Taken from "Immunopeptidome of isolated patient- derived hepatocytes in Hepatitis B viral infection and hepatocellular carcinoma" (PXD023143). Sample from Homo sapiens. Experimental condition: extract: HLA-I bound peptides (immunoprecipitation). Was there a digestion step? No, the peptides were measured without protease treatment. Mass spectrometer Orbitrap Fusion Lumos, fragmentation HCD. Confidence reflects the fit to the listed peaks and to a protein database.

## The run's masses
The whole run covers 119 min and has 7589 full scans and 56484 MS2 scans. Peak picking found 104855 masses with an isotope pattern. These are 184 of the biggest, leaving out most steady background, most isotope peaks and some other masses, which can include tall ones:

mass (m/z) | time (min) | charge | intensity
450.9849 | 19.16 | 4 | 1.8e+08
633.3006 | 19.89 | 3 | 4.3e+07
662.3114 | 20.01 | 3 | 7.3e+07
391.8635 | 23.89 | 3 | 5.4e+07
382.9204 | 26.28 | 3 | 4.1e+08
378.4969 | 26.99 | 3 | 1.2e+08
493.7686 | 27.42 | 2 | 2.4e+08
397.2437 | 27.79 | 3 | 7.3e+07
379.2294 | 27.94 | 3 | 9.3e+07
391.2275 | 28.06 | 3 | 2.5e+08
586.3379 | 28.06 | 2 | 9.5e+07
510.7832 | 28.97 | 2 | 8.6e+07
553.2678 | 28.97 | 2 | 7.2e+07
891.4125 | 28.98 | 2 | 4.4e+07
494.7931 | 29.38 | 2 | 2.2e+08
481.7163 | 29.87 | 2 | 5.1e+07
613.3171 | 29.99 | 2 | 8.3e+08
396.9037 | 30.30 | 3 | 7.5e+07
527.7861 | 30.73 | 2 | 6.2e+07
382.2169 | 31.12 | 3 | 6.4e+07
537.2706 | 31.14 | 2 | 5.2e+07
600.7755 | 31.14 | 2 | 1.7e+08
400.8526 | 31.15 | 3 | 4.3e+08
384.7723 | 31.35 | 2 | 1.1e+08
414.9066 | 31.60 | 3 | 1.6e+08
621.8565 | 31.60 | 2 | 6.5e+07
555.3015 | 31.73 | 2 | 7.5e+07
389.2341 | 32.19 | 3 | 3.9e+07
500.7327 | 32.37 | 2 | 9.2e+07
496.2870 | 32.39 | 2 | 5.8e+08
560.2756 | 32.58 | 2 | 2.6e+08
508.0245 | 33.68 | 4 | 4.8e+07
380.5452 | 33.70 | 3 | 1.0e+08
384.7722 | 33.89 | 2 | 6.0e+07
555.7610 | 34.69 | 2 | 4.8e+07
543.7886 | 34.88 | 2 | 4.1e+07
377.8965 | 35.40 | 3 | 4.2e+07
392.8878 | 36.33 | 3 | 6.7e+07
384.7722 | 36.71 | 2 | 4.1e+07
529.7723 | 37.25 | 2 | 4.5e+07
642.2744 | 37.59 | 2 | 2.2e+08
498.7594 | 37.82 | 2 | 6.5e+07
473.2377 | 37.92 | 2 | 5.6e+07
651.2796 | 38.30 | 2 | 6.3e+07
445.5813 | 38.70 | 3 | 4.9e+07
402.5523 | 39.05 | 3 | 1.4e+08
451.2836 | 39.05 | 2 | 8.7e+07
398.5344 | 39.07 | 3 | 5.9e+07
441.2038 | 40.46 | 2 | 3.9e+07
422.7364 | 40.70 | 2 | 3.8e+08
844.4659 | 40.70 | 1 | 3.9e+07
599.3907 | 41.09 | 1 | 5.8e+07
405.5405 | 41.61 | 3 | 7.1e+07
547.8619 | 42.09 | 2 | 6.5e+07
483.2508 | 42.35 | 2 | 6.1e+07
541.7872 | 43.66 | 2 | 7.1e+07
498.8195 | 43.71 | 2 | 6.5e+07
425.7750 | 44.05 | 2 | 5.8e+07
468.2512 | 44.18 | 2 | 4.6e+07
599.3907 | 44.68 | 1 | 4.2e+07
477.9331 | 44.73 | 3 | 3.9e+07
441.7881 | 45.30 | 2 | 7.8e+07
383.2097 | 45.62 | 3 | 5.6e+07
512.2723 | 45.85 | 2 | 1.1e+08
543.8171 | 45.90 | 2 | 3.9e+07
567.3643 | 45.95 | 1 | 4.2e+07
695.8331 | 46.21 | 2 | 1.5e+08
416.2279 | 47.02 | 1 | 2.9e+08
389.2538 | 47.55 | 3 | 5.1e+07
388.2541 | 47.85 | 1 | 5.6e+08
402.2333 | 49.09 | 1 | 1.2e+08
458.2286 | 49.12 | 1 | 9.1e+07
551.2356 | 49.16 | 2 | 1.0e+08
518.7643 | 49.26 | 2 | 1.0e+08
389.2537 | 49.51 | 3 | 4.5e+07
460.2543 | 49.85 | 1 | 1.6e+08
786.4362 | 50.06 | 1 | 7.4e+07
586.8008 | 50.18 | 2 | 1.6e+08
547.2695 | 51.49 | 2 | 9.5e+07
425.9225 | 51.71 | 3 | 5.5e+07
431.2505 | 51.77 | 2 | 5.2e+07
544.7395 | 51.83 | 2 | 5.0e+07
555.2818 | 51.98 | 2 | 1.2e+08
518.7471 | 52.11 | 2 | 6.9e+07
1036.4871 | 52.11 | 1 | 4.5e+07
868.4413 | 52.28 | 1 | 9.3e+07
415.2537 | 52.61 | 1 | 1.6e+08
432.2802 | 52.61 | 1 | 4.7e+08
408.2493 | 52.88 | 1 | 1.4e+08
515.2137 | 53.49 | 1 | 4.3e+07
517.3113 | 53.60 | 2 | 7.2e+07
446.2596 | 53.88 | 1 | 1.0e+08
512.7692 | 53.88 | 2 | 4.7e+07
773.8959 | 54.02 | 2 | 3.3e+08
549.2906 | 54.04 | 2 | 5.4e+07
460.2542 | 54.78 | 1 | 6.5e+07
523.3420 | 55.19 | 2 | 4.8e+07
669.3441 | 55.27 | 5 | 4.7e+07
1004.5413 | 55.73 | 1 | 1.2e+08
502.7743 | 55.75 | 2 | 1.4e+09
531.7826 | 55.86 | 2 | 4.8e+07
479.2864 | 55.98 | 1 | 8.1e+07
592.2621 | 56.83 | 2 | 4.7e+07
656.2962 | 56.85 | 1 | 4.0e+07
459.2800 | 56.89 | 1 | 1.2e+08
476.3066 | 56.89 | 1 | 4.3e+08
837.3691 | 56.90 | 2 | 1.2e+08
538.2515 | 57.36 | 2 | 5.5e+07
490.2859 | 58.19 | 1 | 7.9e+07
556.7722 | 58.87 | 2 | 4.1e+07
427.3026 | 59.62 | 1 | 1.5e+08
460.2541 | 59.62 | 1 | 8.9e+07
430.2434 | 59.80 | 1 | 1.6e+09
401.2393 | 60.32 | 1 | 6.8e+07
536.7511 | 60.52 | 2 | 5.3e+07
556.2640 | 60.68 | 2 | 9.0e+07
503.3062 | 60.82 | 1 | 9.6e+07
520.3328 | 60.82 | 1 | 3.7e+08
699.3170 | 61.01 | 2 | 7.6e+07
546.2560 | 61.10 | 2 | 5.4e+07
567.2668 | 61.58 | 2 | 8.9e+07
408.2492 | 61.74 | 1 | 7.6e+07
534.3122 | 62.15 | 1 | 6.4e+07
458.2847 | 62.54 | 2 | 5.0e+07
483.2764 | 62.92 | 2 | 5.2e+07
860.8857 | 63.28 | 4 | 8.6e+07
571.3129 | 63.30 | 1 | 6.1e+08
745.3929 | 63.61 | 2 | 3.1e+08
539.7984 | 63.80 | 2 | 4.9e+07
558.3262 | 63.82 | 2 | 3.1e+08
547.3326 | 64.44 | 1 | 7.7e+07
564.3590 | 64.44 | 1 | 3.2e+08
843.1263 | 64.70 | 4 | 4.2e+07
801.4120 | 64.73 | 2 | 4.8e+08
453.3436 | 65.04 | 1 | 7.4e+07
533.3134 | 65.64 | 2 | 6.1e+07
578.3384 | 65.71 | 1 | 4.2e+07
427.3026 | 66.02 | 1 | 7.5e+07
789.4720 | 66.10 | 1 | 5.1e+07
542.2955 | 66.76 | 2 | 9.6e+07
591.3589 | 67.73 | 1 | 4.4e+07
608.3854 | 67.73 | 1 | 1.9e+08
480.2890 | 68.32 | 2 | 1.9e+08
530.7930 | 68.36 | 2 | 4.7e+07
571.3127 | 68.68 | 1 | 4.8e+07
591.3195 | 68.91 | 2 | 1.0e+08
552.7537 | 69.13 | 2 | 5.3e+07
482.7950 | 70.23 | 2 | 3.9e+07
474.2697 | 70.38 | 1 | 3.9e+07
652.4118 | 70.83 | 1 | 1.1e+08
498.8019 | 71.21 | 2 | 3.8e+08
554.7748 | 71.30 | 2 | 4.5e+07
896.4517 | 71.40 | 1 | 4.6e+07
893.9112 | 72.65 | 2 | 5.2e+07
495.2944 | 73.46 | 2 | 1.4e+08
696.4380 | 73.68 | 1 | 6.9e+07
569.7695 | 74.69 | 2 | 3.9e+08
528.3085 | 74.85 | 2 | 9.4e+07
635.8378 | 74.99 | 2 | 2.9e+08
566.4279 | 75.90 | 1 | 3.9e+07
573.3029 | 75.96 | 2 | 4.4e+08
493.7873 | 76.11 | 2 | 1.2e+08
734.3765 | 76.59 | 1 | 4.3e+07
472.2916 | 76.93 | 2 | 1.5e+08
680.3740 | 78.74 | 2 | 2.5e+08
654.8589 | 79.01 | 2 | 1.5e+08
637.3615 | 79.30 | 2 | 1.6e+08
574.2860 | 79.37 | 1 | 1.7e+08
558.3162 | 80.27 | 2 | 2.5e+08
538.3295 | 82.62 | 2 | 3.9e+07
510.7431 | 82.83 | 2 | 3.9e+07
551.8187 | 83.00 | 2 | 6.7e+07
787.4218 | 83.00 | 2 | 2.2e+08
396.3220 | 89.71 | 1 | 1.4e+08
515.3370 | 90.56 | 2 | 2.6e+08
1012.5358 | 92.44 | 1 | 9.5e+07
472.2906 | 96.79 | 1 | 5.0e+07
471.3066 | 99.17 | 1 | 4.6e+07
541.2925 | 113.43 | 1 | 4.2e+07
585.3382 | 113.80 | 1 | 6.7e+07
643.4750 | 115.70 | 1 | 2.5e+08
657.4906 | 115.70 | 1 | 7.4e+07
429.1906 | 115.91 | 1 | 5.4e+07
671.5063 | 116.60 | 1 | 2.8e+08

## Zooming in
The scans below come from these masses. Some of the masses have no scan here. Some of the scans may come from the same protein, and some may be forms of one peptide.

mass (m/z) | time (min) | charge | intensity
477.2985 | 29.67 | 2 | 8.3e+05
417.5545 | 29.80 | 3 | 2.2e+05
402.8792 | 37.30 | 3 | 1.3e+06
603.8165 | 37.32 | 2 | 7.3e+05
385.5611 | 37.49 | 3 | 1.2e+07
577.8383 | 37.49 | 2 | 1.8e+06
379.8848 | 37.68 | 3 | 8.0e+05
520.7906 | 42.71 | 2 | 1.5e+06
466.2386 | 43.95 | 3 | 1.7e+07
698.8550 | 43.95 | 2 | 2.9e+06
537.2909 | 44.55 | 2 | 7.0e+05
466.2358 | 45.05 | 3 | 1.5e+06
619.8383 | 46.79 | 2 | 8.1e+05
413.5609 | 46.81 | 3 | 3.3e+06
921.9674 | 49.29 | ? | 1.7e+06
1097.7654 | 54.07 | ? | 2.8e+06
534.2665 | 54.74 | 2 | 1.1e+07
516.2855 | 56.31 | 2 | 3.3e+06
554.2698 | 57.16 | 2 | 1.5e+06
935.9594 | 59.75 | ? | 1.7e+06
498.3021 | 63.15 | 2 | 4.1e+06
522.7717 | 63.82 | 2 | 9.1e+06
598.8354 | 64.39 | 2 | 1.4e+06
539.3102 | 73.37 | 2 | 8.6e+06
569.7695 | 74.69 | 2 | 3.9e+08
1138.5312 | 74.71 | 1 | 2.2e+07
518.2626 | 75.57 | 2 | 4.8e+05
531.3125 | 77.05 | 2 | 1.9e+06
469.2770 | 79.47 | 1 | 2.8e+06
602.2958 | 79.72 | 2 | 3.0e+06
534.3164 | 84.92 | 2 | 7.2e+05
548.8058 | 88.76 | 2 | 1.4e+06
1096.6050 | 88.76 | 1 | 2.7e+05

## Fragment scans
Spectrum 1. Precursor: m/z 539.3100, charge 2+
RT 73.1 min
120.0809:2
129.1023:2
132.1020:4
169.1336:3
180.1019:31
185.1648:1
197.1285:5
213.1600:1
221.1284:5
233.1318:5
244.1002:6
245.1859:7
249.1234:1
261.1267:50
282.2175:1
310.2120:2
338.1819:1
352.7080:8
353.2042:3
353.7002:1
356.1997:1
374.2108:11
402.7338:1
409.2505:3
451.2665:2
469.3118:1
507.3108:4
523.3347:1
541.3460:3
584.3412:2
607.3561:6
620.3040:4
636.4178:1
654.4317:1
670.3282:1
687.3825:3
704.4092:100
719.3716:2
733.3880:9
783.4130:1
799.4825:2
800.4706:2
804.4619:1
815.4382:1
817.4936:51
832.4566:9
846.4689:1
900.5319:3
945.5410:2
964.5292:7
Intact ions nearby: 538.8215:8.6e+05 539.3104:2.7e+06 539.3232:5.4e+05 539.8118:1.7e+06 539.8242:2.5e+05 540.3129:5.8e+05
Plausible peptides:
1. IM(+15.99)LPGVLRY: 0.99
Identified fragments: y(2) at 338.1819 | y(3) at 451.2665 | y(5) at 607.3561 | y(6) at 704.4092 | y(6)++ at 352.7080 | y(7) at 817.4936 | y(7)++ at 409.2505 | y(8) at 964.5292 | b(2) at 261.1267 | b(3) at 374.2108 | y(6)-NH3 at 687.3825 | y(7)-NH3 at 800.4706 | y(8)-CH4SO at 900.5319 | b(2)-CH4SO at 197.1285 | b(3)-CH4SO at 310.2120 | b(3)-H2O at 356.1997 | a(2) at 233.1318 | precursor-CH4SO++ at 507.3108 | int VL-CO at 185.1648 | int VL at 213.1600 | int PGVLR at 523.3347
Probably mixed in: TFDKQIVLL/2 at m/z 538.82, with y(1) at 132.1020 | y(2) at 245.1859 | b(2) at 249.1234 | b(5) at 620.3040 | b(6) at 733.3880 | b(7) at 832.4566 | b(8) at 945.5410

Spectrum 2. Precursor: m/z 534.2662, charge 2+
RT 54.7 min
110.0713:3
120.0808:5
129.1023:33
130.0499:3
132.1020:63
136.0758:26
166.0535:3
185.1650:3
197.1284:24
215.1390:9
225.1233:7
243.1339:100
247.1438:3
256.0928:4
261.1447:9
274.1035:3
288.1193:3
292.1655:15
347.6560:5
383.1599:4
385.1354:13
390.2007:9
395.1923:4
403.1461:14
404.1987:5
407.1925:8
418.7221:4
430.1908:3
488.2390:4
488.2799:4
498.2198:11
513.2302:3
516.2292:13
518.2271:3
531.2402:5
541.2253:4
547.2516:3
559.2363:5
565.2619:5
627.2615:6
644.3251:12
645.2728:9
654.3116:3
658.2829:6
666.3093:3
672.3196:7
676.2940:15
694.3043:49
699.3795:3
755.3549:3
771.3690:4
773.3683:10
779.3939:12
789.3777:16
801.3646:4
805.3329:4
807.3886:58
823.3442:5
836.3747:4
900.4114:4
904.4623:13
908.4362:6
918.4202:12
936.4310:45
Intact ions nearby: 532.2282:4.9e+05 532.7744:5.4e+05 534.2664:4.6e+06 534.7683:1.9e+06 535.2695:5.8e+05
Plausible peptides:
1. YKDGTELEL: 0.99
Identified fragments: y(1) at 132.1020 | y(2) at 261.1447 | y(8) at 904.4623 | b(2) at 292.1655 | b(3) at 407.1925 | b(5) at 565.2619 | b(6) at 694.3043 | b(6)++ at 347.6560 | b(7) at 807.3886 | b(7)++ at 404.1987 | b(8) at 936.4310 | y(2)-H2O at 243.1339 | b(5)-H2O at 547.2516 | b(6)-H2O at 676.2940 | b(7)-H2O at 789.3777 | b(7)-H2O++ at 395.1923 | b(8)-H2O at 918.4202 | a(6) at 666.3093 | a(7) at 779.3939 | a(8) at 908.4362 | int DGT-H2O at 256.0928 | int DGT at 274.1035 | int GTE at 288.1193 | int DGTE at 403.1461 | Imm-Y at 136.0758

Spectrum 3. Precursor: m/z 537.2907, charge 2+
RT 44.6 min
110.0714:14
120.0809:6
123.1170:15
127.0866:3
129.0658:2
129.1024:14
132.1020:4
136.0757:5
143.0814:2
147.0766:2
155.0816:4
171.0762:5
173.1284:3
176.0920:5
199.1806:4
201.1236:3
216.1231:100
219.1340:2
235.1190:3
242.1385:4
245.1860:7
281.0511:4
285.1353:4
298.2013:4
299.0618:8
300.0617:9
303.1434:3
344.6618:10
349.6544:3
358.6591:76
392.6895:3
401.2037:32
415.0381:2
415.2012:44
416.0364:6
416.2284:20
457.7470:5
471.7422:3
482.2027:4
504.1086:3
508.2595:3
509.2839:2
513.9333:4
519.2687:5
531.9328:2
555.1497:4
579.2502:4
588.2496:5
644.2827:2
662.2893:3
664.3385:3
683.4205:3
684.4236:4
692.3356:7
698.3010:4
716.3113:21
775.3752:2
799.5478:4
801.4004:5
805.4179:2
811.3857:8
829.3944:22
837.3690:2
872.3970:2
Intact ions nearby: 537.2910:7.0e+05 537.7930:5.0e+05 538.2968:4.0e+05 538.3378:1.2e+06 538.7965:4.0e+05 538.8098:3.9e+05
Plausible peptides:
1. HPSHEQIIL: 0.85
2. anything else: 0.15
Identified fragments: y(1) at 132.1020 | y(2) at 245.1860 | b(2) at 235.1190 | b(5) at 588.2496 | b(6) at 716.3113 | b(6)++ at 358.6591 | b(7) at 829.3944 | b(7)++ at 415.2012 | b(8)++ at 471.7422 | b(6)-H2O at 698.3010 | b(6)-H2O++ at 349.6544 | b(7)-H2O at 811.3857 | a(7) at 801.4004 | int SHEQ at 482.2027 | int PSHEQ at 579.2502 | int PSHEQI at 692.3356 | Imm-H at 110.0714

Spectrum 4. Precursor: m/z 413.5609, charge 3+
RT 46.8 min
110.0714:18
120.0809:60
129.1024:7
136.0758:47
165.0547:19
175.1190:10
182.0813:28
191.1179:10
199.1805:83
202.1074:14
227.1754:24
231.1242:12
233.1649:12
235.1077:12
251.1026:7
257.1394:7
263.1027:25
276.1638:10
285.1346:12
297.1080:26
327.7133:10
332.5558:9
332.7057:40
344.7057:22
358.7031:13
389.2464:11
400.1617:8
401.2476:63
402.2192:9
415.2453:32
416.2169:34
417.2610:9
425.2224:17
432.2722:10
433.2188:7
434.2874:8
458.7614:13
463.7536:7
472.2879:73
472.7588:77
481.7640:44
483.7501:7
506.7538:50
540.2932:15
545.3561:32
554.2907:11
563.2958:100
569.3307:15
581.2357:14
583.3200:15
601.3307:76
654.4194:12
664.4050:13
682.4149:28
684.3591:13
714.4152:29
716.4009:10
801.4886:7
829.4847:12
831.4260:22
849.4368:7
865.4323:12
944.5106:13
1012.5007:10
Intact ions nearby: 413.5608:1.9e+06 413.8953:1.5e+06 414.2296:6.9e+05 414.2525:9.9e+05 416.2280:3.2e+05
Plausible peptides:
1. ILFRKHFDY: 0.98
Identified fragments: y(1) at 182.0813 | y(2) at 297.1080 | y(4) at 581.2357 | y(6) at 865.4323 | y(6)++ at 433.2188 | y(7) at 1012.5007 | y(7)++ at 506.7538 | y(8)++ at 563.2958 | b(2) at 227.1754 | y(8)-H2O++ at 554.2907 | b(6)-H2O++ at 389.2464 | a(2) at 199.1805 | int HFD at 400.1617 | int LFR at 417.2610 | int FRK at 432.2722 | int LFRK at 545.3561 | int FRKH at 569.3307 | Imm-H at 110.0714 | Imm-F at 120.0809 | Imm-Y at 136.0758

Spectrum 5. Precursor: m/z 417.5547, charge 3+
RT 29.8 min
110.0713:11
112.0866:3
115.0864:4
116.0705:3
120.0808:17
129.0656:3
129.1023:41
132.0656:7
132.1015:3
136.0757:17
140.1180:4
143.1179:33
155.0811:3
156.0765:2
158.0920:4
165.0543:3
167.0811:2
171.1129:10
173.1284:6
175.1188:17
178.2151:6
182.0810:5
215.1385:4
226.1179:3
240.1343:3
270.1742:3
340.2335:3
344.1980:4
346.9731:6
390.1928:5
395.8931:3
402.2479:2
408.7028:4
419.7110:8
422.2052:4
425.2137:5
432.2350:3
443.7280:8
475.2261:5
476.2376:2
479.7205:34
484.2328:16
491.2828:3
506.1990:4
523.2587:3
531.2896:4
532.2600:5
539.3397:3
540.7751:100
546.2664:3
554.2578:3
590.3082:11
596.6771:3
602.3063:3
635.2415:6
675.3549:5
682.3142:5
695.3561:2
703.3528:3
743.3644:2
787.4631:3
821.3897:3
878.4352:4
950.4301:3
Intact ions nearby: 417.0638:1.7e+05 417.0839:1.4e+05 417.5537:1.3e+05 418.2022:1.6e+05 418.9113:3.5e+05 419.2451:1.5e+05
Plausible peptides:
1. AVLERQESYR: 0.99
Identified fragments: y(1) at 175.1188 | y(3) at 425.2137 | y(4) at 554.2578 | y(5) at 682.3142 | y(6)++ at 419.7110 | y(7)++ at 484.2328 | y(8)++ at 540.7751 | y(9)++ at 590.3082 | b(2) at 171.1129 | y(1)-NH3 at 158.0920 | y(6)-NH3 at 821.3897 | y(7)-NH3 at 950.4301 | y(7)-H2O++ at 475.2261 | y(8)-NH3++ at 532.2600 | a(2) at 143.1179 | Imm-R-NH3 at 112.0866 | Imm-Y at 136.0757

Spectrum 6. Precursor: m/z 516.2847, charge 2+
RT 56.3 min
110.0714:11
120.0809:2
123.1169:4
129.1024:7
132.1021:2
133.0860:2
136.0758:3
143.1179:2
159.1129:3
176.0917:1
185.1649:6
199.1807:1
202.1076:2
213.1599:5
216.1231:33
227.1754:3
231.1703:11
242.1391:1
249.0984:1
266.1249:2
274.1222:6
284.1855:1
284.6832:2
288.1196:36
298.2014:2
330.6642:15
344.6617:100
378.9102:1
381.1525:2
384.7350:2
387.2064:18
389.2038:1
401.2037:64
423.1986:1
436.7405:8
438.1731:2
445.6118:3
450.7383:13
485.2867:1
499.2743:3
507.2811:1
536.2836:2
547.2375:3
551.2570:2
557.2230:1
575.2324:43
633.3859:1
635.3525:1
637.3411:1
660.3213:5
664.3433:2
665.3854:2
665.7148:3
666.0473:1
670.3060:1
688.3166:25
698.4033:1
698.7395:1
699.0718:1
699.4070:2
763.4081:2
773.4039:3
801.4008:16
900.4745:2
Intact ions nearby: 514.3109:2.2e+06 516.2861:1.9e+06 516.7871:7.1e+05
Plausible peptides:
1. HQDGHLLVL: 0.99
Identified fragments: y(1) at 132.1021 | y(2) at 231.1703 | b(2) at 266.1249 | b(3) at 381.1525 | b(4) at 438.1731 | b(5) at 575.2324 | b(5)++ at 288.1196 | b(6) at 688.3166 | b(6)++ at 344.6617 | b(7) at 801.4008 | b(7)++ at 401.2037 | b(8) at 900.4745 | b(8)++ at 450.7383 | y(2)-H2O at 213.1599 | b(2)-NH3 at 249.0984 | b(5)-H2O at 557.2230 | b(6)-H2O at 670.3060 | a(5) at 547.2375 | a(6) at 660.3213 | a(7) at 773.4039 | precursor-H2O++ at 507.2811 | int LL-CO at 199.1807 | int LL at 227.1754 | int DGHL at 423.1986 | Imm-H at 110.0714

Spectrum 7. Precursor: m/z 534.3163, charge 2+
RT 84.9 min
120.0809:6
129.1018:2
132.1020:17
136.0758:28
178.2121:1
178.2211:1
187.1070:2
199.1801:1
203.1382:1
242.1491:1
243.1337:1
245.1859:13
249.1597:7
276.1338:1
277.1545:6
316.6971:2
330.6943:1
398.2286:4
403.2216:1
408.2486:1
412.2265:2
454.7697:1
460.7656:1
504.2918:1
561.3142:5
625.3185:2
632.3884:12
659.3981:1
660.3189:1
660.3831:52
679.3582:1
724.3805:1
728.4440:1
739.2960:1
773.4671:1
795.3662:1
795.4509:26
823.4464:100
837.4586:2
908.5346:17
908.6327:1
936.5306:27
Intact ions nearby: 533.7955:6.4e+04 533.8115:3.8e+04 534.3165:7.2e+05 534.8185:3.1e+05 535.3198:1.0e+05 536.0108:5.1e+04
Plausible peptides:
1. TRVFGVYLL: 0.99
Identified fragments: y(1) at 132.1020 | y(2) at 245.1859 | y(3) at 408.2486 | b(4) at 504.2918 | b(5) at 561.3142 | b(6) at 660.3831 | b(6)++ at 330.6943 | b(7) at 823.4464 | b(7)++ at 412.2265 | b(8) at 936.5306 | b(7)-H2O++ at 403.2216 | a(6) at 632.3884 | a(7) at 795.4509 | a(8) at 908.5346 | int YL-CO at 249.1597 | int YL at 277.1545 | Imm-F at 120.0809 | Imm-Y at 136.0758

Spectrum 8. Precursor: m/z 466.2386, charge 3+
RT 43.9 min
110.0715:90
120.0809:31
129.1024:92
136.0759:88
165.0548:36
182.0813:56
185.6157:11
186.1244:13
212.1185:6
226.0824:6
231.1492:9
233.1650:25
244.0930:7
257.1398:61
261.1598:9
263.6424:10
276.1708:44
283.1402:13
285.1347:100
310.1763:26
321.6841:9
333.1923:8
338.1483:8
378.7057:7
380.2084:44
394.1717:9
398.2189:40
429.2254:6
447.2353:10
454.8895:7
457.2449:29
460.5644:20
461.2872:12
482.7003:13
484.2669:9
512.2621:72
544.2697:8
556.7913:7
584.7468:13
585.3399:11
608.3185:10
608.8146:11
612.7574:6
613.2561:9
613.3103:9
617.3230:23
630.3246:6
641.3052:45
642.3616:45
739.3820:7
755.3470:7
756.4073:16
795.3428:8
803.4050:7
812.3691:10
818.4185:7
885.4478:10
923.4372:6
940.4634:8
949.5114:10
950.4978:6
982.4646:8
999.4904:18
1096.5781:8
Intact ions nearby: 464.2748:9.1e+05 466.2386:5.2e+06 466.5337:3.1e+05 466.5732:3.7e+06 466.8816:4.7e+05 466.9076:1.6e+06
Plausible peptides:
1. HFLNENGKFKY: 0.99
Identified fragments: y(1) at 182.0813 | y(2) at 310.1763 | y(3) at 457.2449 | y(4) at 585.3399 | y(5) at 642.3616 | y(5)++ at 321.6841 | y(6) at 756.4073 | y(6)++ at 378.7057 | y(7) at 885.4478 | y(8) at 999.4904 | y(9)++ at 556.7913 | y(10)++ at 630.3246 | b(2) at 285.1347 | b(3) at 398.2189 | b(4) at 512.2621 | b(5) at 641.3052 | b(6) at 755.3470 | b(7) at 812.3691 | b(8) at 940.4634 | b(9)++ at 544.2697 | b(10)++ at 608.3185 | y(6)-NH3 at 739.3820 | y(8)-NH3 at 982.4646 | b(3)-H2O at 380.2084 | b(7)-NH3 at 795.3428 | b(8)-NH3 at 923.4372 | a(2) at 257.1398 | a(4) at 484.2669 | a(5) at 613.3103 | precursor-NH3+++ at 460.5644 | int GK at 186.1244 | int NE-H2O at 226.0824 | int FL-CO at 233.1650 | int NE at 244.0930 | int FL at 261.1598 | int KF at 276.1708 | int GKF at 333.1923 | int NGKF at 447.2353 | int GKFK at 461.2872 | Imm-H at 110.0715 | Imm-F at 120.0809 | Imm-Y at 136.0759 | b(10)++ isotope at 608.8146

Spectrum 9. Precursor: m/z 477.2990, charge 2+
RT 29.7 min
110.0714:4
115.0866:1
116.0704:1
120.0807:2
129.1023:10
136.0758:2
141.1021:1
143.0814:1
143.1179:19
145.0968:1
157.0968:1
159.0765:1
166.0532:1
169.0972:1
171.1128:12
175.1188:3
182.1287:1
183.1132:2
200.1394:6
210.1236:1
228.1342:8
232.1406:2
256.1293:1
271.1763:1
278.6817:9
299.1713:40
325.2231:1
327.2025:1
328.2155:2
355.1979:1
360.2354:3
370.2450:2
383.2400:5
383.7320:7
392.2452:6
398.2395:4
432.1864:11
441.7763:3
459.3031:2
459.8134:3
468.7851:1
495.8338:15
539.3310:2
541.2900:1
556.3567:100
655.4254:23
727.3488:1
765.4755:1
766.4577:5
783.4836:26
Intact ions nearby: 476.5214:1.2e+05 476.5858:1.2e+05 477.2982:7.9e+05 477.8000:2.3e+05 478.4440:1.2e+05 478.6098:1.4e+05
Plausible peptides:
1. AVQVPVKGR: 0.99
Identified fragments: y(1) at 175.1188 | y(2) at 232.1406 | y(3) at 360.2354 | y(4) at 459.3031 | y(5) at 556.3567 | y(5)++ at 278.6817 | y(6) at 655.4254 | y(6)++ at 328.2155 | y(7) at 783.4836 | y(7)++ at 392.2452 | y(8)++ at 441.7763 | b(2) at 171.1128 | b(3) at 299.1713 | b(4) at 398.2395 | y(5)-NH3 at 539.3310 | y(7)-NH3 at 766.4577 | y(7)-NH3++ at 383.7320 | a(2) at 143.1179 | a(3) at 271.1763 | a(4) at 370.2450 | precursor-NH3++ at 468.7851 | int VQ-CO at 200.1394 | int VQ at 228.1342 | int PVK at 325.2231 | int VQV at 327.2025

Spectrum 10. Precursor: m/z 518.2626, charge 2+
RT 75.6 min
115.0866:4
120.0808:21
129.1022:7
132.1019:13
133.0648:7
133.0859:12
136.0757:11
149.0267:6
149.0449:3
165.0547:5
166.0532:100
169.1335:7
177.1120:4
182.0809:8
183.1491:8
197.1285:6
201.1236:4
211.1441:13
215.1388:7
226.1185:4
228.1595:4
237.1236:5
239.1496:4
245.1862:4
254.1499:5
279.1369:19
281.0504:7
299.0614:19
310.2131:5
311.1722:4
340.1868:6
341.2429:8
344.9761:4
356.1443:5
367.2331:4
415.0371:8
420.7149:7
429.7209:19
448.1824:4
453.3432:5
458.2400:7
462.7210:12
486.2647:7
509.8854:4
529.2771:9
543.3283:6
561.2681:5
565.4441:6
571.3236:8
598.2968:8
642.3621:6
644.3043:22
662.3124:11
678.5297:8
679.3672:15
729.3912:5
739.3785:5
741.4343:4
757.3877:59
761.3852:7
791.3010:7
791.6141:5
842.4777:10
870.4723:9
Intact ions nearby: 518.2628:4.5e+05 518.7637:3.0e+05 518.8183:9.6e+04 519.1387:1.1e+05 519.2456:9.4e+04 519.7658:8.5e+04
Plausible peptides:
1. LPVGGFADLM(+15.99): 0.99
Identified fragments: y(1) at 166.0532 | y(2) at 279.1369 | b(2) at 211.1441 | b(3) at 310.2131 | b(4) at 367.2331 | b(6) at 571.3236 | b(7) at 642.3621 | b(8) at 757.3877 | b(9) at 870.4723 | y(2)-CH4SO at 215.1388 | y(7)-CH4SO at 662.3124 | y(8)-CH4SO at 761.3852 | b(8)-H2O at 739.3785 | a(2) at 183.1491 | a(6) at 543.3283 | a(8) at 729.3912 | a(9) at 842.4777 | precursor-CH4SO++ at 486.2647 | int PV-CO at 169.1335 | int PV at 197.1285 | int PVG at 254.1499 | int PVGG at 311.1722 | int PVGGF at 458.2400 | int PVGGFA at 529.2771 | Imm-F at 120.0808

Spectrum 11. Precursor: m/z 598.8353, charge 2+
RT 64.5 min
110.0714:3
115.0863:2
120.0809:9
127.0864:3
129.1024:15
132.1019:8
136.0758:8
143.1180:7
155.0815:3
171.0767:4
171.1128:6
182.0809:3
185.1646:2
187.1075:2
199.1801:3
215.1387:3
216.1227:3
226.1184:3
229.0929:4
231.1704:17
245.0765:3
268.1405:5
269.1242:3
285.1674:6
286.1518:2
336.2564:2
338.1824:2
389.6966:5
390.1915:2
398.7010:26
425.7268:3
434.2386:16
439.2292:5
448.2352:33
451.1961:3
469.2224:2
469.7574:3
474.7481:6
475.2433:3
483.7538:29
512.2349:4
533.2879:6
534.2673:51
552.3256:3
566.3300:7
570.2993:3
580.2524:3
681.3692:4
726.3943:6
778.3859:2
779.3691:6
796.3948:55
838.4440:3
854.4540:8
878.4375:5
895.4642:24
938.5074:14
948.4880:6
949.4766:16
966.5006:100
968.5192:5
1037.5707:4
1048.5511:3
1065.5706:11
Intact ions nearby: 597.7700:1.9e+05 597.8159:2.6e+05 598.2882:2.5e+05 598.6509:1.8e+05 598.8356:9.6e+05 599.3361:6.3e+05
Plausible peptides:
1. QRPGIEDVAVL: 0.99
Identified fragments: y(1) at 132.1019 | y(2) at 231.1704 | b(2) at 285.1674 | b(5) at 552.3256 | b(6) at 681.3692 | b(7) at 796.3948 | b(7)++ at 398.7010 | b(8) at 895.4642 | b(8)++ at 448.2352 | b(9) at 966.5006 | b(9)++ at 483.7538 | b(10) at 1065.5706 | b(10)++ at 533.2879 | b(2)-NH3 at 268.1405 | b(7)-H2O at 778.3859 | b(7)-NH3 at 779.3691 | b(7)-H2O++ at 389.6966 | b(7)-NH3++ at 390.1915 | b(8)-NH3 at 878.4375 | b(8)-H2O++ at 439.2292 | b(9)-H2O at 948.4880 | b(9)-NH3 at 949.4766 | b(9)-H2O++ at 474.7481 | b(9)-NH3++ at 475.2433 | b(10)-NH3 at 1048.5511 | a(9) at 938.5074 | a(10) at 1037.5707 | int PG-CO at 127.0864 | int GI-CO at 143.1180 | int PG at 155.0815 | int GI at 171.1128 | int ED at 245.0765 | int PGIED at 512.2349

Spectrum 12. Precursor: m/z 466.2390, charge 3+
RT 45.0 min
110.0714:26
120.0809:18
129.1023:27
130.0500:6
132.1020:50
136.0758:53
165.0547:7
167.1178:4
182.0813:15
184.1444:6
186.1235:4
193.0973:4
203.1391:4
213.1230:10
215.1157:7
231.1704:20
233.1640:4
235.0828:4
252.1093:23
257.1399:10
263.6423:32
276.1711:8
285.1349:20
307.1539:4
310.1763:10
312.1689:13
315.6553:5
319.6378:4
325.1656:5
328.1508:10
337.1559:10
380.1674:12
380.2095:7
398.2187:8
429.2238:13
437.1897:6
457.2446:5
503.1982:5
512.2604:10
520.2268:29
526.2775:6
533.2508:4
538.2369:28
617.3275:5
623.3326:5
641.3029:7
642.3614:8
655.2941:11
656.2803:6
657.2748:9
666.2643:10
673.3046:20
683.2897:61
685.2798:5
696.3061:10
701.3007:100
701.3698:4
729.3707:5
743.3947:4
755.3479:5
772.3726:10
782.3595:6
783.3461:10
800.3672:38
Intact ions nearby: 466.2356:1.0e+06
Same precursor as scan 8. Shared peaks include scan 8's b(3), b(4), b(5), b(6), y(1), y(2), y(3) and y(5).
Plausible peptides:
1. HFLNENGKFKY: 0.99
Identified fragments: y(1) at 182.0813 | y(2) at 310.1763 | y(3) at 457.2446 | y(5) at 642.3614 | b(2) at 285.1349 | b(3) at 398.2187 | b(4) at 512.2604 | b(5) at 641.3029 | b(6) at 755.3479 | b(3)-H2O at 380.2095 | a(2) at 257.1399 | Imm-H at 110.0714 | Imm-F at 120.0809 | Imm-Y at 136.0758

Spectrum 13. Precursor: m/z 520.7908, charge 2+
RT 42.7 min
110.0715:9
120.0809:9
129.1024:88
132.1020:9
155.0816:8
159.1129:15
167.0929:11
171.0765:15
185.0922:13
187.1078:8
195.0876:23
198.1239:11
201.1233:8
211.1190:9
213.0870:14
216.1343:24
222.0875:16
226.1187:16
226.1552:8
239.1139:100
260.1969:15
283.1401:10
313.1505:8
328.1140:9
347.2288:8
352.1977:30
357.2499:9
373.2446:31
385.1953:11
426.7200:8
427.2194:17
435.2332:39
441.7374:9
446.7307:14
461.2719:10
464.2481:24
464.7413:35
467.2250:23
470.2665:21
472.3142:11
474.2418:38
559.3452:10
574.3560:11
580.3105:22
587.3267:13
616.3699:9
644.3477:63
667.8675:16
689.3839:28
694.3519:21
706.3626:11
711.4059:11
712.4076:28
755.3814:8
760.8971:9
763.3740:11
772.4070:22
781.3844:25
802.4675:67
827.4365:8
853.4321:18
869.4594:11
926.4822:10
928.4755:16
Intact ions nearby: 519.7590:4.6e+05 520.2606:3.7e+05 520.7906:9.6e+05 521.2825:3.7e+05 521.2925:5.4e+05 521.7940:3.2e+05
Plausible peptides:
1. THIDINSKI: 0.99
Identified fragments: y(1) at 132.1020 | y(2) at 260.1969 | y(3) at 347.2288 | y(4) at 461.2719 | y(5) at 574.3560 | y(6) at 689.3839 | y(7) at 802.4675 | y(8)++ at 470.2665 | b(2) at 239.1139 | b(3) at 352.1977 | b(4) at 467.2250 | b(5) at 580.3105 | b(6) at 694.3519 | b(7) at 781.3844 | b(7)-H2O at 763.3740 | b(8)-NH3++ at 446.7307 | a(2) at 211.1190 | Imm-H at 110.0715

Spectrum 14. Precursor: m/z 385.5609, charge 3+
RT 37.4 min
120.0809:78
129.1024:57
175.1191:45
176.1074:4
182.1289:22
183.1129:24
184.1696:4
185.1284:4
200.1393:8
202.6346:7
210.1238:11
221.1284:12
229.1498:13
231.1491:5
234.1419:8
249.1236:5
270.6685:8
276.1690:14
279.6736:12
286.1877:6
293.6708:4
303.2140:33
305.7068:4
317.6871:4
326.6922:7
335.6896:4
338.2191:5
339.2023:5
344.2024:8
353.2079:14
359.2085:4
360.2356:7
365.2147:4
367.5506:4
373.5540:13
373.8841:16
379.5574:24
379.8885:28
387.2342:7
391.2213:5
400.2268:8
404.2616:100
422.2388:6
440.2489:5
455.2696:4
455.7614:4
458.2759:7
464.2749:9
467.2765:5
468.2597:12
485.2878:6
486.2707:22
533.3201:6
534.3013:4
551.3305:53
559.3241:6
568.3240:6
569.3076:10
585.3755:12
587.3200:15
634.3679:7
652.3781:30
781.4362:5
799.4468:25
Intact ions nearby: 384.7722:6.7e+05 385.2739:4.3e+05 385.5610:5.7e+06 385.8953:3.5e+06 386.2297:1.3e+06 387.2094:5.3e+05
Plausible peptides:
1. QVKFTFTKR: 0.99
Identified fragments: y(1) at 175.1191 | y(2) at 303.2140 | y(3) at 404.2616 | y(3)++ at 202.6346 | y(4) at 551.3305 | y(4)++ at 276.1690 | y(5) at 652.3781 | y(5)++ at 326.6922 | y(6) at 799.4468 | y(6)++ at 400.2268 | y(7)++ at 464.2749 | y(2)-NH3 at 286.1877 | y(3)-NH3 at 387.2342 | y(4)-H2O at 533.3201 | y(4)-NH3 at 534.3013 | y(5)-H2O at 634.3679 | y(5)-H2O++ at 317.6871 | y(6)-H2O at 781.4362 | y(6)-H2O++ at 391.2213 | y(7)-H2O++ at 455.2696 | y(7)-NH3++ at 455.7614 | b(2)-H2O at 210.1238 | b(3)-H2O at 338.2191 | b(3)-NH3 at 339.2023 | b(4)-H2O at 485.2878 | b(4)-NH3 at 486.2707 | b(5)-NH3 at 587.3200 | b(5)-H2O++ at 293.6708 | a(2) at 200.1393 | precursor-H2O+++ at 379.5574 | precursor-NH3+++ at 379.8885 | int FT-CO at 221.1284 | int FT at 249.1236 | Imm-F at 120.0809

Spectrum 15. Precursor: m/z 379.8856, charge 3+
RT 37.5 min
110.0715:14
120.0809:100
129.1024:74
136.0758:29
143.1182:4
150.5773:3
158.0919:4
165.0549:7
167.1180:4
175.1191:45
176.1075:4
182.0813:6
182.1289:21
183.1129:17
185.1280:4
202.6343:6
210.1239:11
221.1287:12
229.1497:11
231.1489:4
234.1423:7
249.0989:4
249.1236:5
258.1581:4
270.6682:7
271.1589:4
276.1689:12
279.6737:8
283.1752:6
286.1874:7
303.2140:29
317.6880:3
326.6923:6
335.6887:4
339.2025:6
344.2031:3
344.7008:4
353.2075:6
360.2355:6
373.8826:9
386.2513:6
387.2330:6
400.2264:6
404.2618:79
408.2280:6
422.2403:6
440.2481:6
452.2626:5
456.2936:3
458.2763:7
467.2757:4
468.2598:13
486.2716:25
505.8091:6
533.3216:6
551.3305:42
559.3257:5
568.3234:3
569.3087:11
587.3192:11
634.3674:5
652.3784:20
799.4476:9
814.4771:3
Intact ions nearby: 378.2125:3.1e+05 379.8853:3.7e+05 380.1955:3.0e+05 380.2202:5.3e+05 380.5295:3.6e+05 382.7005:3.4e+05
Against scan 14, this peptide measures about 17.03 Da lighter. Shared peaks include that scan's y(3), y(3)++, y(4), y(4)++, y(5), y(5)++, y(6) and y(6)++.
Plausible peptides:
1. (-17.03)-QVKFTFTKR: 0.99
Identified fragments: y(1) at 175.1191 | y(2) at 303.2140 | y(3) at 404.2618 | y(3)++ at 202.6343 | y(4) at 551.3305 | y(4)++ at 276.1689 | y(5) at 652.3784 | y(5)++ at 326.6923 | y(6) at 799.4476 | y(6)++ at 400.2264 | b(3) at 339.2025 | b(4) at 486.2716 | b(5) at 587.3192 | y(1)-NH3 at 158.0919 | y(2)-NH3 at 286.1874 | y(3)-H2O at 386.2513 | y(3)-NH3 at 387.2330 | y(4)-H2O at 533.3216 | y(5)-H2O at 634.3674 | y(5)-H2O++ at 317.6880 | b(4)-H2O at 468.2598 | b(5)-H2O at 569.3087 | a(2) at 183.1129 | a(4) at 458.2763 | a(5) at 559.3257 | precursor-H2O+++ at 373.8826 | int FT-CO at 221.1287 | int FT at 249.1236 | Imm-F at 120.0809

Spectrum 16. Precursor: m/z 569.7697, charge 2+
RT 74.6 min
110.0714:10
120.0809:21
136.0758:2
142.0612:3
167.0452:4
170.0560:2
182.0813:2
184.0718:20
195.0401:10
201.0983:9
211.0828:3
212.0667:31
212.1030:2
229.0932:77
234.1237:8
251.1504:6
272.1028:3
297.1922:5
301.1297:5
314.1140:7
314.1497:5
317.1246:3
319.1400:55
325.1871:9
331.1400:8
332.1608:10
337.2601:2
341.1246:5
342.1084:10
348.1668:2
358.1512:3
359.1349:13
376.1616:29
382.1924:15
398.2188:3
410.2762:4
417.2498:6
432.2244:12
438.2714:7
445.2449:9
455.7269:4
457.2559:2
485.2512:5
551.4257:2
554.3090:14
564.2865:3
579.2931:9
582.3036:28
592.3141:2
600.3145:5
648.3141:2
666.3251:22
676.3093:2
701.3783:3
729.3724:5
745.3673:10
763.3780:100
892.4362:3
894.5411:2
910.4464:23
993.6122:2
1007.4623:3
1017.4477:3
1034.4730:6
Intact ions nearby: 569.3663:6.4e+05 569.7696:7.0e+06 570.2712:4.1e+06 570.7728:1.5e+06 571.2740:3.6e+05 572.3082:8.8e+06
Plausible peptides:
1. NNFPSFLHY: 0.99
Identified fragments: y(1) at 182.0813 | y(2) at 319.1400 | y(3) at 432.2244 | y(4) at 579.2931 | y(5) at 666.3251 | y(6) at 763.3780 | y(6)++ at 382.1924 | y(7) at 910.4464 | y(7)++ at 455.7269 | b(2) at 229.0932 | b(3) at 376.1616 | y(2)-H2O at 301.1297 | y(5)-H2O at 648.3141 | y(6)-H2O at 745.3673 | y(7)-H2O at 892.4362 | y(8)-NH3 at 1007.4623 | b(2)-H2O at 211.0828 | b(2)-NH3 at 212.0667 | b(3)-H2O at 358.1512 | b(3)-NH3 at 359.1349 | a(2) at 201.0983 | a(3) at 348.1668 | int LH at 251.1504 | int FPS-H2O at 314.1497 | int FPS at 332.1608 | int FLH at 398.2188 | int PSFL at 445.2449 | int SFLH at 485.2512 | int PSFLH at 582.3036 | Imm-H at 110.0714 | Imm-F at 120.0809 | Imm-Y at 136.0758

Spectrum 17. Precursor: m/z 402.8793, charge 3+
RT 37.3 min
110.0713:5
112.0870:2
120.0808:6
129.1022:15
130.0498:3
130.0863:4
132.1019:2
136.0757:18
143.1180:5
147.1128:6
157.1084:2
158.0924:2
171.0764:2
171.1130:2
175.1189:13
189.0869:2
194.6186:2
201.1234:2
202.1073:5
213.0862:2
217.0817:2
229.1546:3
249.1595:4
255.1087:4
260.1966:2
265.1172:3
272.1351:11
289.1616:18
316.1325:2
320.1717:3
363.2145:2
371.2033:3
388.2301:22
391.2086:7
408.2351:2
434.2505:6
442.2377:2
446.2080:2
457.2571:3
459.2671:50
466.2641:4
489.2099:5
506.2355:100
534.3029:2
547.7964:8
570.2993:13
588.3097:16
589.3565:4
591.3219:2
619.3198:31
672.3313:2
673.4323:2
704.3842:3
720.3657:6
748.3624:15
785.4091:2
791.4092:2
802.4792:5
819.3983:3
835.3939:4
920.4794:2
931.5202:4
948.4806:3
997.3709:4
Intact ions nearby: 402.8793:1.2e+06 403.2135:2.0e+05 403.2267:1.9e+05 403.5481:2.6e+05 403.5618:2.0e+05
Plausible peptides:
1. RYADLEAVNR: 0.99
Identified fragments: y(1) at 175.1189 | y(2) at 289.1616 | y(3) at 388.2301 | y(3)++ at 194.6186 | y(4) at 459.2671 | y(5) at 588.3097 | b(2) at 320.1717 | b(3) at 391.2086 | b(4) at 506.2355 | b(5) at 619.3198 | b(6) at 748.3624 | b(7) at 819.3983 | y(1)-H2O at 157.1084 | y(1)-NH3 at 158.0924 | y(2)-NH3 at 272.1351 | y(3)-NH3 at 371.2033 | y(4)-NH3 at 442.2377 | y(5)-H2O at 570.2993 | b(4)-NH3 at 489.2099 | a(3) at 363.2145 | a(5) at 591.3219 | a(6) at 720.3657 | a(7) at 791.4092 | int AV-CO at 143.1180 | int AV at 171.1130 | Imm-R-NH3 at 112.0870 | Imm-Y at 136.0757

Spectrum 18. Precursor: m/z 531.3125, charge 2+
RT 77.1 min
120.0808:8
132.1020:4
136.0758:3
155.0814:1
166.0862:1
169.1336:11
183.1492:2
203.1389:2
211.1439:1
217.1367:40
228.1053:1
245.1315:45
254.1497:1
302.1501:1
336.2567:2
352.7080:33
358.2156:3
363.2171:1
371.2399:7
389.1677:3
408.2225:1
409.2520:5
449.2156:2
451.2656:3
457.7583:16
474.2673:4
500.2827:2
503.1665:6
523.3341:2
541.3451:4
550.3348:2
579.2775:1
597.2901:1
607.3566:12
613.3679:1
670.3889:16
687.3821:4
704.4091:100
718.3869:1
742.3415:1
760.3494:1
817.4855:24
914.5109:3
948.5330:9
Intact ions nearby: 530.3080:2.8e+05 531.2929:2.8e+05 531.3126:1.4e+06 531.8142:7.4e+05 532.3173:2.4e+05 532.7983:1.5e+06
Against scan 1, this peptide measures about 15.99 Da lighter. Recurring here: scan 1's y(3), y(5), y(6), y(6)++, y(7) and y(7)++. Shifted by that mass: scan 1's b(2) to 245.1315, b(3) to 358.2156, y(8) to 948.5330.
Plausible peptides:
1. IMLPGVLRY: 0.99
Identified fragments: y(3) at 451.2656 | y(4) at 550.3348 | y(5) at 607.3566 | y(6) at 704.4091 | y(6)++ at 352.7080 | y(7) at 817.4855 | y(7)++ at 409.2520 | y(8) at 948.5330 | b(2) at 245.1315 | b(3) at 358.2156 | y(6)-NH3 at 687.3821 | a(2) at 217.1367 | int PG at 155.0814 | int LP-CO at 183.1492 | int LP at 211.1439 | int PGV at 254.1497 | int PGVLR at 523.3341 | Imm-Y at 136.0758
Probably mixed in: FPFGLEPRV/2 at m/z 531.29, with y(3) at 371.2399 | b(4) at 449.2156 | y(4) at 500.2827 | y(5) at 613.3679 | y(6) at 670.3889 | y(8) at 914.5109

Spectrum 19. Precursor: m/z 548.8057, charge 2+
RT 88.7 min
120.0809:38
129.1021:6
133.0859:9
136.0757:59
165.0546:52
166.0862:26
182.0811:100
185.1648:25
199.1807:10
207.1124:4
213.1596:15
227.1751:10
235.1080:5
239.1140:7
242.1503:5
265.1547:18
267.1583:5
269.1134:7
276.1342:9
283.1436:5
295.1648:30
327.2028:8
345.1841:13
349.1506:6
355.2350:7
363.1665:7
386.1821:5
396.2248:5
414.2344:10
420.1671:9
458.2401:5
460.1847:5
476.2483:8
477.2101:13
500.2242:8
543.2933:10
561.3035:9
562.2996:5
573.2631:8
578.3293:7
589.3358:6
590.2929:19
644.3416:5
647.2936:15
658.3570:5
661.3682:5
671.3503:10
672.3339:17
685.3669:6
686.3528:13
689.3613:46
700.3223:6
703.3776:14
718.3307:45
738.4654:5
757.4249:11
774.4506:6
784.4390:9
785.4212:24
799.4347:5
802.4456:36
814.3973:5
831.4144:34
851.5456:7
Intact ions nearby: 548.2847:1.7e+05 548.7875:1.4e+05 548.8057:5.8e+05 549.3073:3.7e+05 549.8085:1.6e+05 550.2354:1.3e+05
Plausible peptides:
1. LVNSFQLLY: 0.99
Identified fragments: y(1) at 182.0811 | y(2) at 295.1648 | b(2) at 213.1596 | b(3) at 327.2028 | b(4) at 414.2344 | b(5) at 561.3035 | b(6) at 689.3613 | b(7) at 802.4456 | b(4)-H2O at 396.2248 | b(5)-H2O at 543.2933 | b(6)-H2O at 671.3503 | b(6)-NH3 at 672.3339 | b(7)-H2O at 784.4390 | b(7)-NH3 at 785.4212 | a(2) at 185.1648 | a(6) at 661.3682 | a(7) at 774.4506 | int LL-CO at 199.1807 | int SF-CO at 207.1124 | int LL at 227.1751 | int SF at 235.1080 | int QL at 242.1503 | int FQ at 276.1342 | int NSF at 349.1506 | int QLL at 355.2350 | int SFQ at 363.1665 | int SFQL at 476.2483 | int NSFQ at 477.2101 | Imm-F at 120.0809 | Imm-Y at 136.0757
Probably mixed in: THFNFAIVF/2 at m/z 548.28, with y(1) at 166.0862 | b(2) at 239.1140 | y(2) at 265.1547 | b(3) at 386.1821 | b(4) at 500.2242 | b(5) at 647.2936 | b(6) at 718.3307 | b(7) at 831.4144

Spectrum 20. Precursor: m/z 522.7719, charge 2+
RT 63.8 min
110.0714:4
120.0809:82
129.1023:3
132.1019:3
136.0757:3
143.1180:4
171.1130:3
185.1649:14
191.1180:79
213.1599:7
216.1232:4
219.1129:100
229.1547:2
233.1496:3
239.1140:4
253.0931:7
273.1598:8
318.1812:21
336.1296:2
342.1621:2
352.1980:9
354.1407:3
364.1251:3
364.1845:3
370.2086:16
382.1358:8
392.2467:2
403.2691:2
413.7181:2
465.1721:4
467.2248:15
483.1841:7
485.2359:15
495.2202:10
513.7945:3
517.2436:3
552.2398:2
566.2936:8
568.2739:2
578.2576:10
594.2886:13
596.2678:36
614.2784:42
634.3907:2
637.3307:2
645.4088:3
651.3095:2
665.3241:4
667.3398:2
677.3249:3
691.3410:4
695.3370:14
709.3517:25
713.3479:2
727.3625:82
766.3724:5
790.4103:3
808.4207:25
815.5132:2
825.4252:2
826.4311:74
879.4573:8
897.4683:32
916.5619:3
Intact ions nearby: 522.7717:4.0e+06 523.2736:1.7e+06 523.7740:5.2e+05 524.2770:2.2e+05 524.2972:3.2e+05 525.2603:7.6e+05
Plausible peptides:
1. FAVLEDHTL: 0.99
Identified fragments: y(1) at 132.1019 | y(2) at 233.1496 | y(3) at 370.2086 | y(4) at 485.2359 | y(5) at 614.2784 | y(6) at 727.3625 | y(6)++ at 364.1845 | y(7) at 826.4311 | y(7)++ at 413.7181 | y(8) at 897.4683 | b(2) at 219.1129 | b(3) at 318.1812 | y(3)-H2O at 352.1980 | y(4)-H2O at 467.2248 | y(5)-H2O at 596.2678 | y(6)-H2O at 709.3517 | y(7)-H2O at 808.4207 | y(8)-H2O at 879.4573 | a(2) at 191.1180 | int AV-CO at 143.1180 | int AV at 171.1130 | int VL-CO at 185.1649 | int VL at 213.1599 | int HT at 239.1140 | int DH at 253.0931 | int DHT-H2O at 336.1296 | int DHT at 354.1407 | int EDH-H2O at 364.1251 | int EDH at 382.1358 | int EDHT at 483.1841 | int LEDH at 495.2202 | Imm-H at 110.0714 | Imm-F at 120.0809

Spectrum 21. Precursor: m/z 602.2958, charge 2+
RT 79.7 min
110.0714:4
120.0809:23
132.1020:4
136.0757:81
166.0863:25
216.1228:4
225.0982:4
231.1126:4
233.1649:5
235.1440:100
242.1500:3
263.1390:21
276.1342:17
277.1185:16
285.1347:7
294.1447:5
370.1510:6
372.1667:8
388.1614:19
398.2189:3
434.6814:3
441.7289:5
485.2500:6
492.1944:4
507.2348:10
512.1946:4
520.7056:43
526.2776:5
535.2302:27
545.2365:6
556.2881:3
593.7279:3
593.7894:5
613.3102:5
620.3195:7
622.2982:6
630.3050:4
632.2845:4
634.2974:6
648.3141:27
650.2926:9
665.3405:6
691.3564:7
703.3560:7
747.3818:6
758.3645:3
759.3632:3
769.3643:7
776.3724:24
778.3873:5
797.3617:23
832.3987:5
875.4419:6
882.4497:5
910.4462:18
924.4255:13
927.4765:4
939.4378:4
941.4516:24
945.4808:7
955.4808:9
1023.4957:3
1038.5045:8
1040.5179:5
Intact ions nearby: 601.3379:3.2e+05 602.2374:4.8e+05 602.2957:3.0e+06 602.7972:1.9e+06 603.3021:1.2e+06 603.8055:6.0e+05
Plausible peptides:
1. YVYSHFLQF: 0.99
Identified fragments: y(1) at 166.0863 | y(2) at 294.1447 | y(5) at 691.3564 | y(6) at 778.3873 | y(7) at 941.4516 | y(8) at 1040.5179 | b(2) at 263.1390 | b(5) at 650.2926 | b(6) at 797.3617 | b(7) at 910.4462 | b(8) at 1038.5045 | y(2)-H2O at 276.1342 | y(2)-NH3 at 277.1185 | y(7)-NH3 at 924.4255 | y(8)-NH3 at 1023.4957 | b(5)-H2O at 632.2845 | a(2) at 235.1440 | a(5) at 622.2982 | a(6) at 769.3643 | a(7) at 882.4497 | int SH at 225.0982 | int LQ at 242.1500 | int HF at 285.1347 | int YSH-H2O at 370.1510 | int SHF at 372.1667 | int YSH at 388.1614 | int HFL at 398.2189 | int SHFL at 485.2500 | int HFLQ at 526.2776 | int YSHF at 535.2302 | Imm-H at 110.0714 | Imm-F at 120.0809 | Imm-Y at 136.0757

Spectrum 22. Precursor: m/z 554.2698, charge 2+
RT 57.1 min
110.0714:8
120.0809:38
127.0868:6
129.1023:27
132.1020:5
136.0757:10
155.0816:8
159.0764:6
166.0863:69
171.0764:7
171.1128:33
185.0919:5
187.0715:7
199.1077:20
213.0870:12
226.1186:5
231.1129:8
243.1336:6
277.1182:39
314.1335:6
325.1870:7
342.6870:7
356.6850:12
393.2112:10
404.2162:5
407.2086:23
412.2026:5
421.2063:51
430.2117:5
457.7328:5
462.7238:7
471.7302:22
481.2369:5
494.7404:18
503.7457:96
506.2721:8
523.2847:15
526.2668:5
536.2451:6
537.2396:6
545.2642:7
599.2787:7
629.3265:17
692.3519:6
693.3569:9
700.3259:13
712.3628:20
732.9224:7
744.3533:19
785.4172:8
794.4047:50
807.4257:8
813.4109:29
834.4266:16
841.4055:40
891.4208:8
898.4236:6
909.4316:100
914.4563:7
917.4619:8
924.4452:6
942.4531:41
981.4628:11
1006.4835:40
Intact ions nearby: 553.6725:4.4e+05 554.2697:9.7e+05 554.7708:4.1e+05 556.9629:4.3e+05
Plausible peptides:
1. TPDTRELEF: 0.99
Identified fragments: y(1) at 166.0863 | y(5) at 693.3569 | y(6) at 794.4047 | y(7) at 909.4316 | y(8) at 1006.4835 | y(8)++ at 503.7457 | b(2) at 199.1077 | b(3) at 314.1335 | b(6) at 700.3259 | b(7) at 813.4109 | b(7)++ at 407.2086 | b(8) at 942.4531 | b(8)++ at 471.7302 | y(2)-H2O at 277.1182 | y(7)-H2O at 891.4208 | y(8)-H2O++ at 494.7404 | b(8)-H2O at 924.4452 | b(8)-H2O++ at 462.7238 | a(2) at 171.1128 | a(7) at 785.4172 | a(8) at 914.4563 | precursor-H2O++ at 545.2642 | int PD-CO at 185.0919 | int PD at 213.0870 | int EL at 243.1336 | int PDTRE at 599.2787 | int PDTREL at 712.3628 | Imm-F at 120.0809

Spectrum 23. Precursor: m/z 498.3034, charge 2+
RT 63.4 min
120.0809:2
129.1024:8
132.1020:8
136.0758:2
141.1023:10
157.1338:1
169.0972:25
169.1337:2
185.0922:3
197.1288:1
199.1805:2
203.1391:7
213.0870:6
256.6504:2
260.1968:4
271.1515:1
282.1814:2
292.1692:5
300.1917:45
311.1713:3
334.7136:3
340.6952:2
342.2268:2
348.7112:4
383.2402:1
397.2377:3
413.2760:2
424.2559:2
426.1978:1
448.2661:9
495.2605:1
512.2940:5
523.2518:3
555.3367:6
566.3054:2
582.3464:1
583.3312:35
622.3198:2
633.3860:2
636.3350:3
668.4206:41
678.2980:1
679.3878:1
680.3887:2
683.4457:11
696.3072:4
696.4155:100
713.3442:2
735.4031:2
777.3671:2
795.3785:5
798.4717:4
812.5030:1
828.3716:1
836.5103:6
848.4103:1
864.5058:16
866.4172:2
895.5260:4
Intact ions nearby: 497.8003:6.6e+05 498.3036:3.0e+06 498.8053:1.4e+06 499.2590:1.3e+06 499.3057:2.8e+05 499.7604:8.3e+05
Plausible peptides:
1. NRLQALPAL: 0.99
Identified fragments: y(1) at 132.1020 | y(2) at 203.1391 | y(3) at 300.1917 | y(4) at 413.2760 | b(2) at 271.1515 | b(4) at 512.2940 | b(4)++ at 256.6504 | b(5) at 583.3312 | b(5)++ at 292.1692 | b(6) at 696.4155 | b(6)++ at 348.7112 | b(7)++ at 397.2377 | b(8) at 864.5058 | y(3)-H2O at 282.1814 | b(5)-NH3 at 566.3054 | b(6)-NH3 at 679.3878 | a(5) at 555.3367 | a(6) at 668.4206 | a(8) at 836.5103 | int PA-CO at 141.1023 | int PA at 169.0972
Probably mixed in: VPDPNVIKL/2 at m/z 497.80, with b(2) at 197.1288 | y(2) at 260.1968 | b(5) at 523.2518 | b(6) at 622.3198 | y(6) at 683.4457 | b(7) at 735.4031 | y(7) at 798.4717 | y(8) at 895.5260

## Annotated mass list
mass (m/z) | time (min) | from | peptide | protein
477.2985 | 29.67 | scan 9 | AVQVPVKGR | PRRC2B
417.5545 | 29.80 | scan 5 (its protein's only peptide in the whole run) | AVLERQESYR | IP6K2 (rests on one peptide)
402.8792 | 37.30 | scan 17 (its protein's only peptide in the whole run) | RYADLEAVNR | RHOBTB1 (or a close relative) (rests on one peptide)
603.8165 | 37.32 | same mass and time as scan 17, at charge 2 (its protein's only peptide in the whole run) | RYADLEAVNR | RHOBTB1 (or a close relative) (rests on one peptide)
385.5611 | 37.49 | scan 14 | QVKFTFTKR | ZFYVE16
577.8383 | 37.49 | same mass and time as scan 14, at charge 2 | QVKFTFTKR | ZFYVE16
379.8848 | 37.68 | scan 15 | (-17.03)-QVKFTFTKR | ZFYVE16
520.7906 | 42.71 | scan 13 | THIDINSKI | ERBIN
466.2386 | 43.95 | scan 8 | HFLNENGKFKY | CYP2E1
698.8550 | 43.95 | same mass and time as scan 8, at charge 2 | HFLNENGKFKY | CYP2E1
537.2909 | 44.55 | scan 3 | HPSHEQIIL | ZFYVE16
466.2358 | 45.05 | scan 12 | HFLNENGKFKY | CYP2E1
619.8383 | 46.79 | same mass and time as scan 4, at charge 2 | ILFRKHFDY | CYP2E1
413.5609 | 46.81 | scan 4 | ILFRKHFDY | CYP2E1
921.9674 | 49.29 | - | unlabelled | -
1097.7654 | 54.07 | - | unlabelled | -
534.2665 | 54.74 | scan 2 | YKDGTELEL | LBR
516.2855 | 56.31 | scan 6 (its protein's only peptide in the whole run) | HQDGHLLVL | KLHDC8B (rests on one peptide)
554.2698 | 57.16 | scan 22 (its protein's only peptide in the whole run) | TPDTRELEF | DCAF11 (rests on one peptide)
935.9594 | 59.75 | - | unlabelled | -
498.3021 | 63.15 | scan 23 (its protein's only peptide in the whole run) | NRLQALPAL | APOC4 (rests on one peptide)
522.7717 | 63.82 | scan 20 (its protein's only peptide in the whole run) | FAVLEDHTL | CCDC50 (rests on one peptide)
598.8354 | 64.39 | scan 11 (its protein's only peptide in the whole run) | QRPGIEDVAVL | EEA1 (rests on one peptide)
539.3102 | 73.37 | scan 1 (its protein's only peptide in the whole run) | IM(+15.99)LPGVLRY | DKC1 (rests on one peptide)
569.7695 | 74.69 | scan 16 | NNFPSFLHY | CYP2E1
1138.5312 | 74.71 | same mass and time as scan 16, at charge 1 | NNFPSFLHY | CYP2E1
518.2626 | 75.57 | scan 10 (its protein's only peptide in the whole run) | LPVGGFADLM(+15.99) | ITCH (rests on one peptide)
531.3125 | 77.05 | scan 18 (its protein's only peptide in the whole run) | IMLPGVLRY | DKC1 (rests on one peptide)
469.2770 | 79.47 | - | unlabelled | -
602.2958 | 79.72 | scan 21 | YVYSHFLQF | LBR
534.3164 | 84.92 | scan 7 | TRVFGVYLL | LBR
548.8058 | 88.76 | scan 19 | LVNSFQLLY | LBR
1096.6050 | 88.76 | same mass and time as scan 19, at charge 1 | LVNSFQLLY | LBR

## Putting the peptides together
- Scans 2, 7, 19 and 21: 4 peptides of Delta(14)-sterol reductase LBR (LBR, Q14739). These scans cover residues 41-49, 256-264, 321-329 and 422-430 of its 615 residues.
- Scans 3, 14 and 15: 2 peptides of Zinc finger FYVE domain-containing protein 16 (ZFYVE16, Q7Z3T8). These scans cover residues 757-765 and 1041-1049 of its 1539 residues.
- Scans 4, 8, 12 and 16: 3 peptides of Cytochrome P450 2E1 (CYP2E1, P05181). These scans cover residues 183-191, 219-227 and 413-423 of its 493 residues.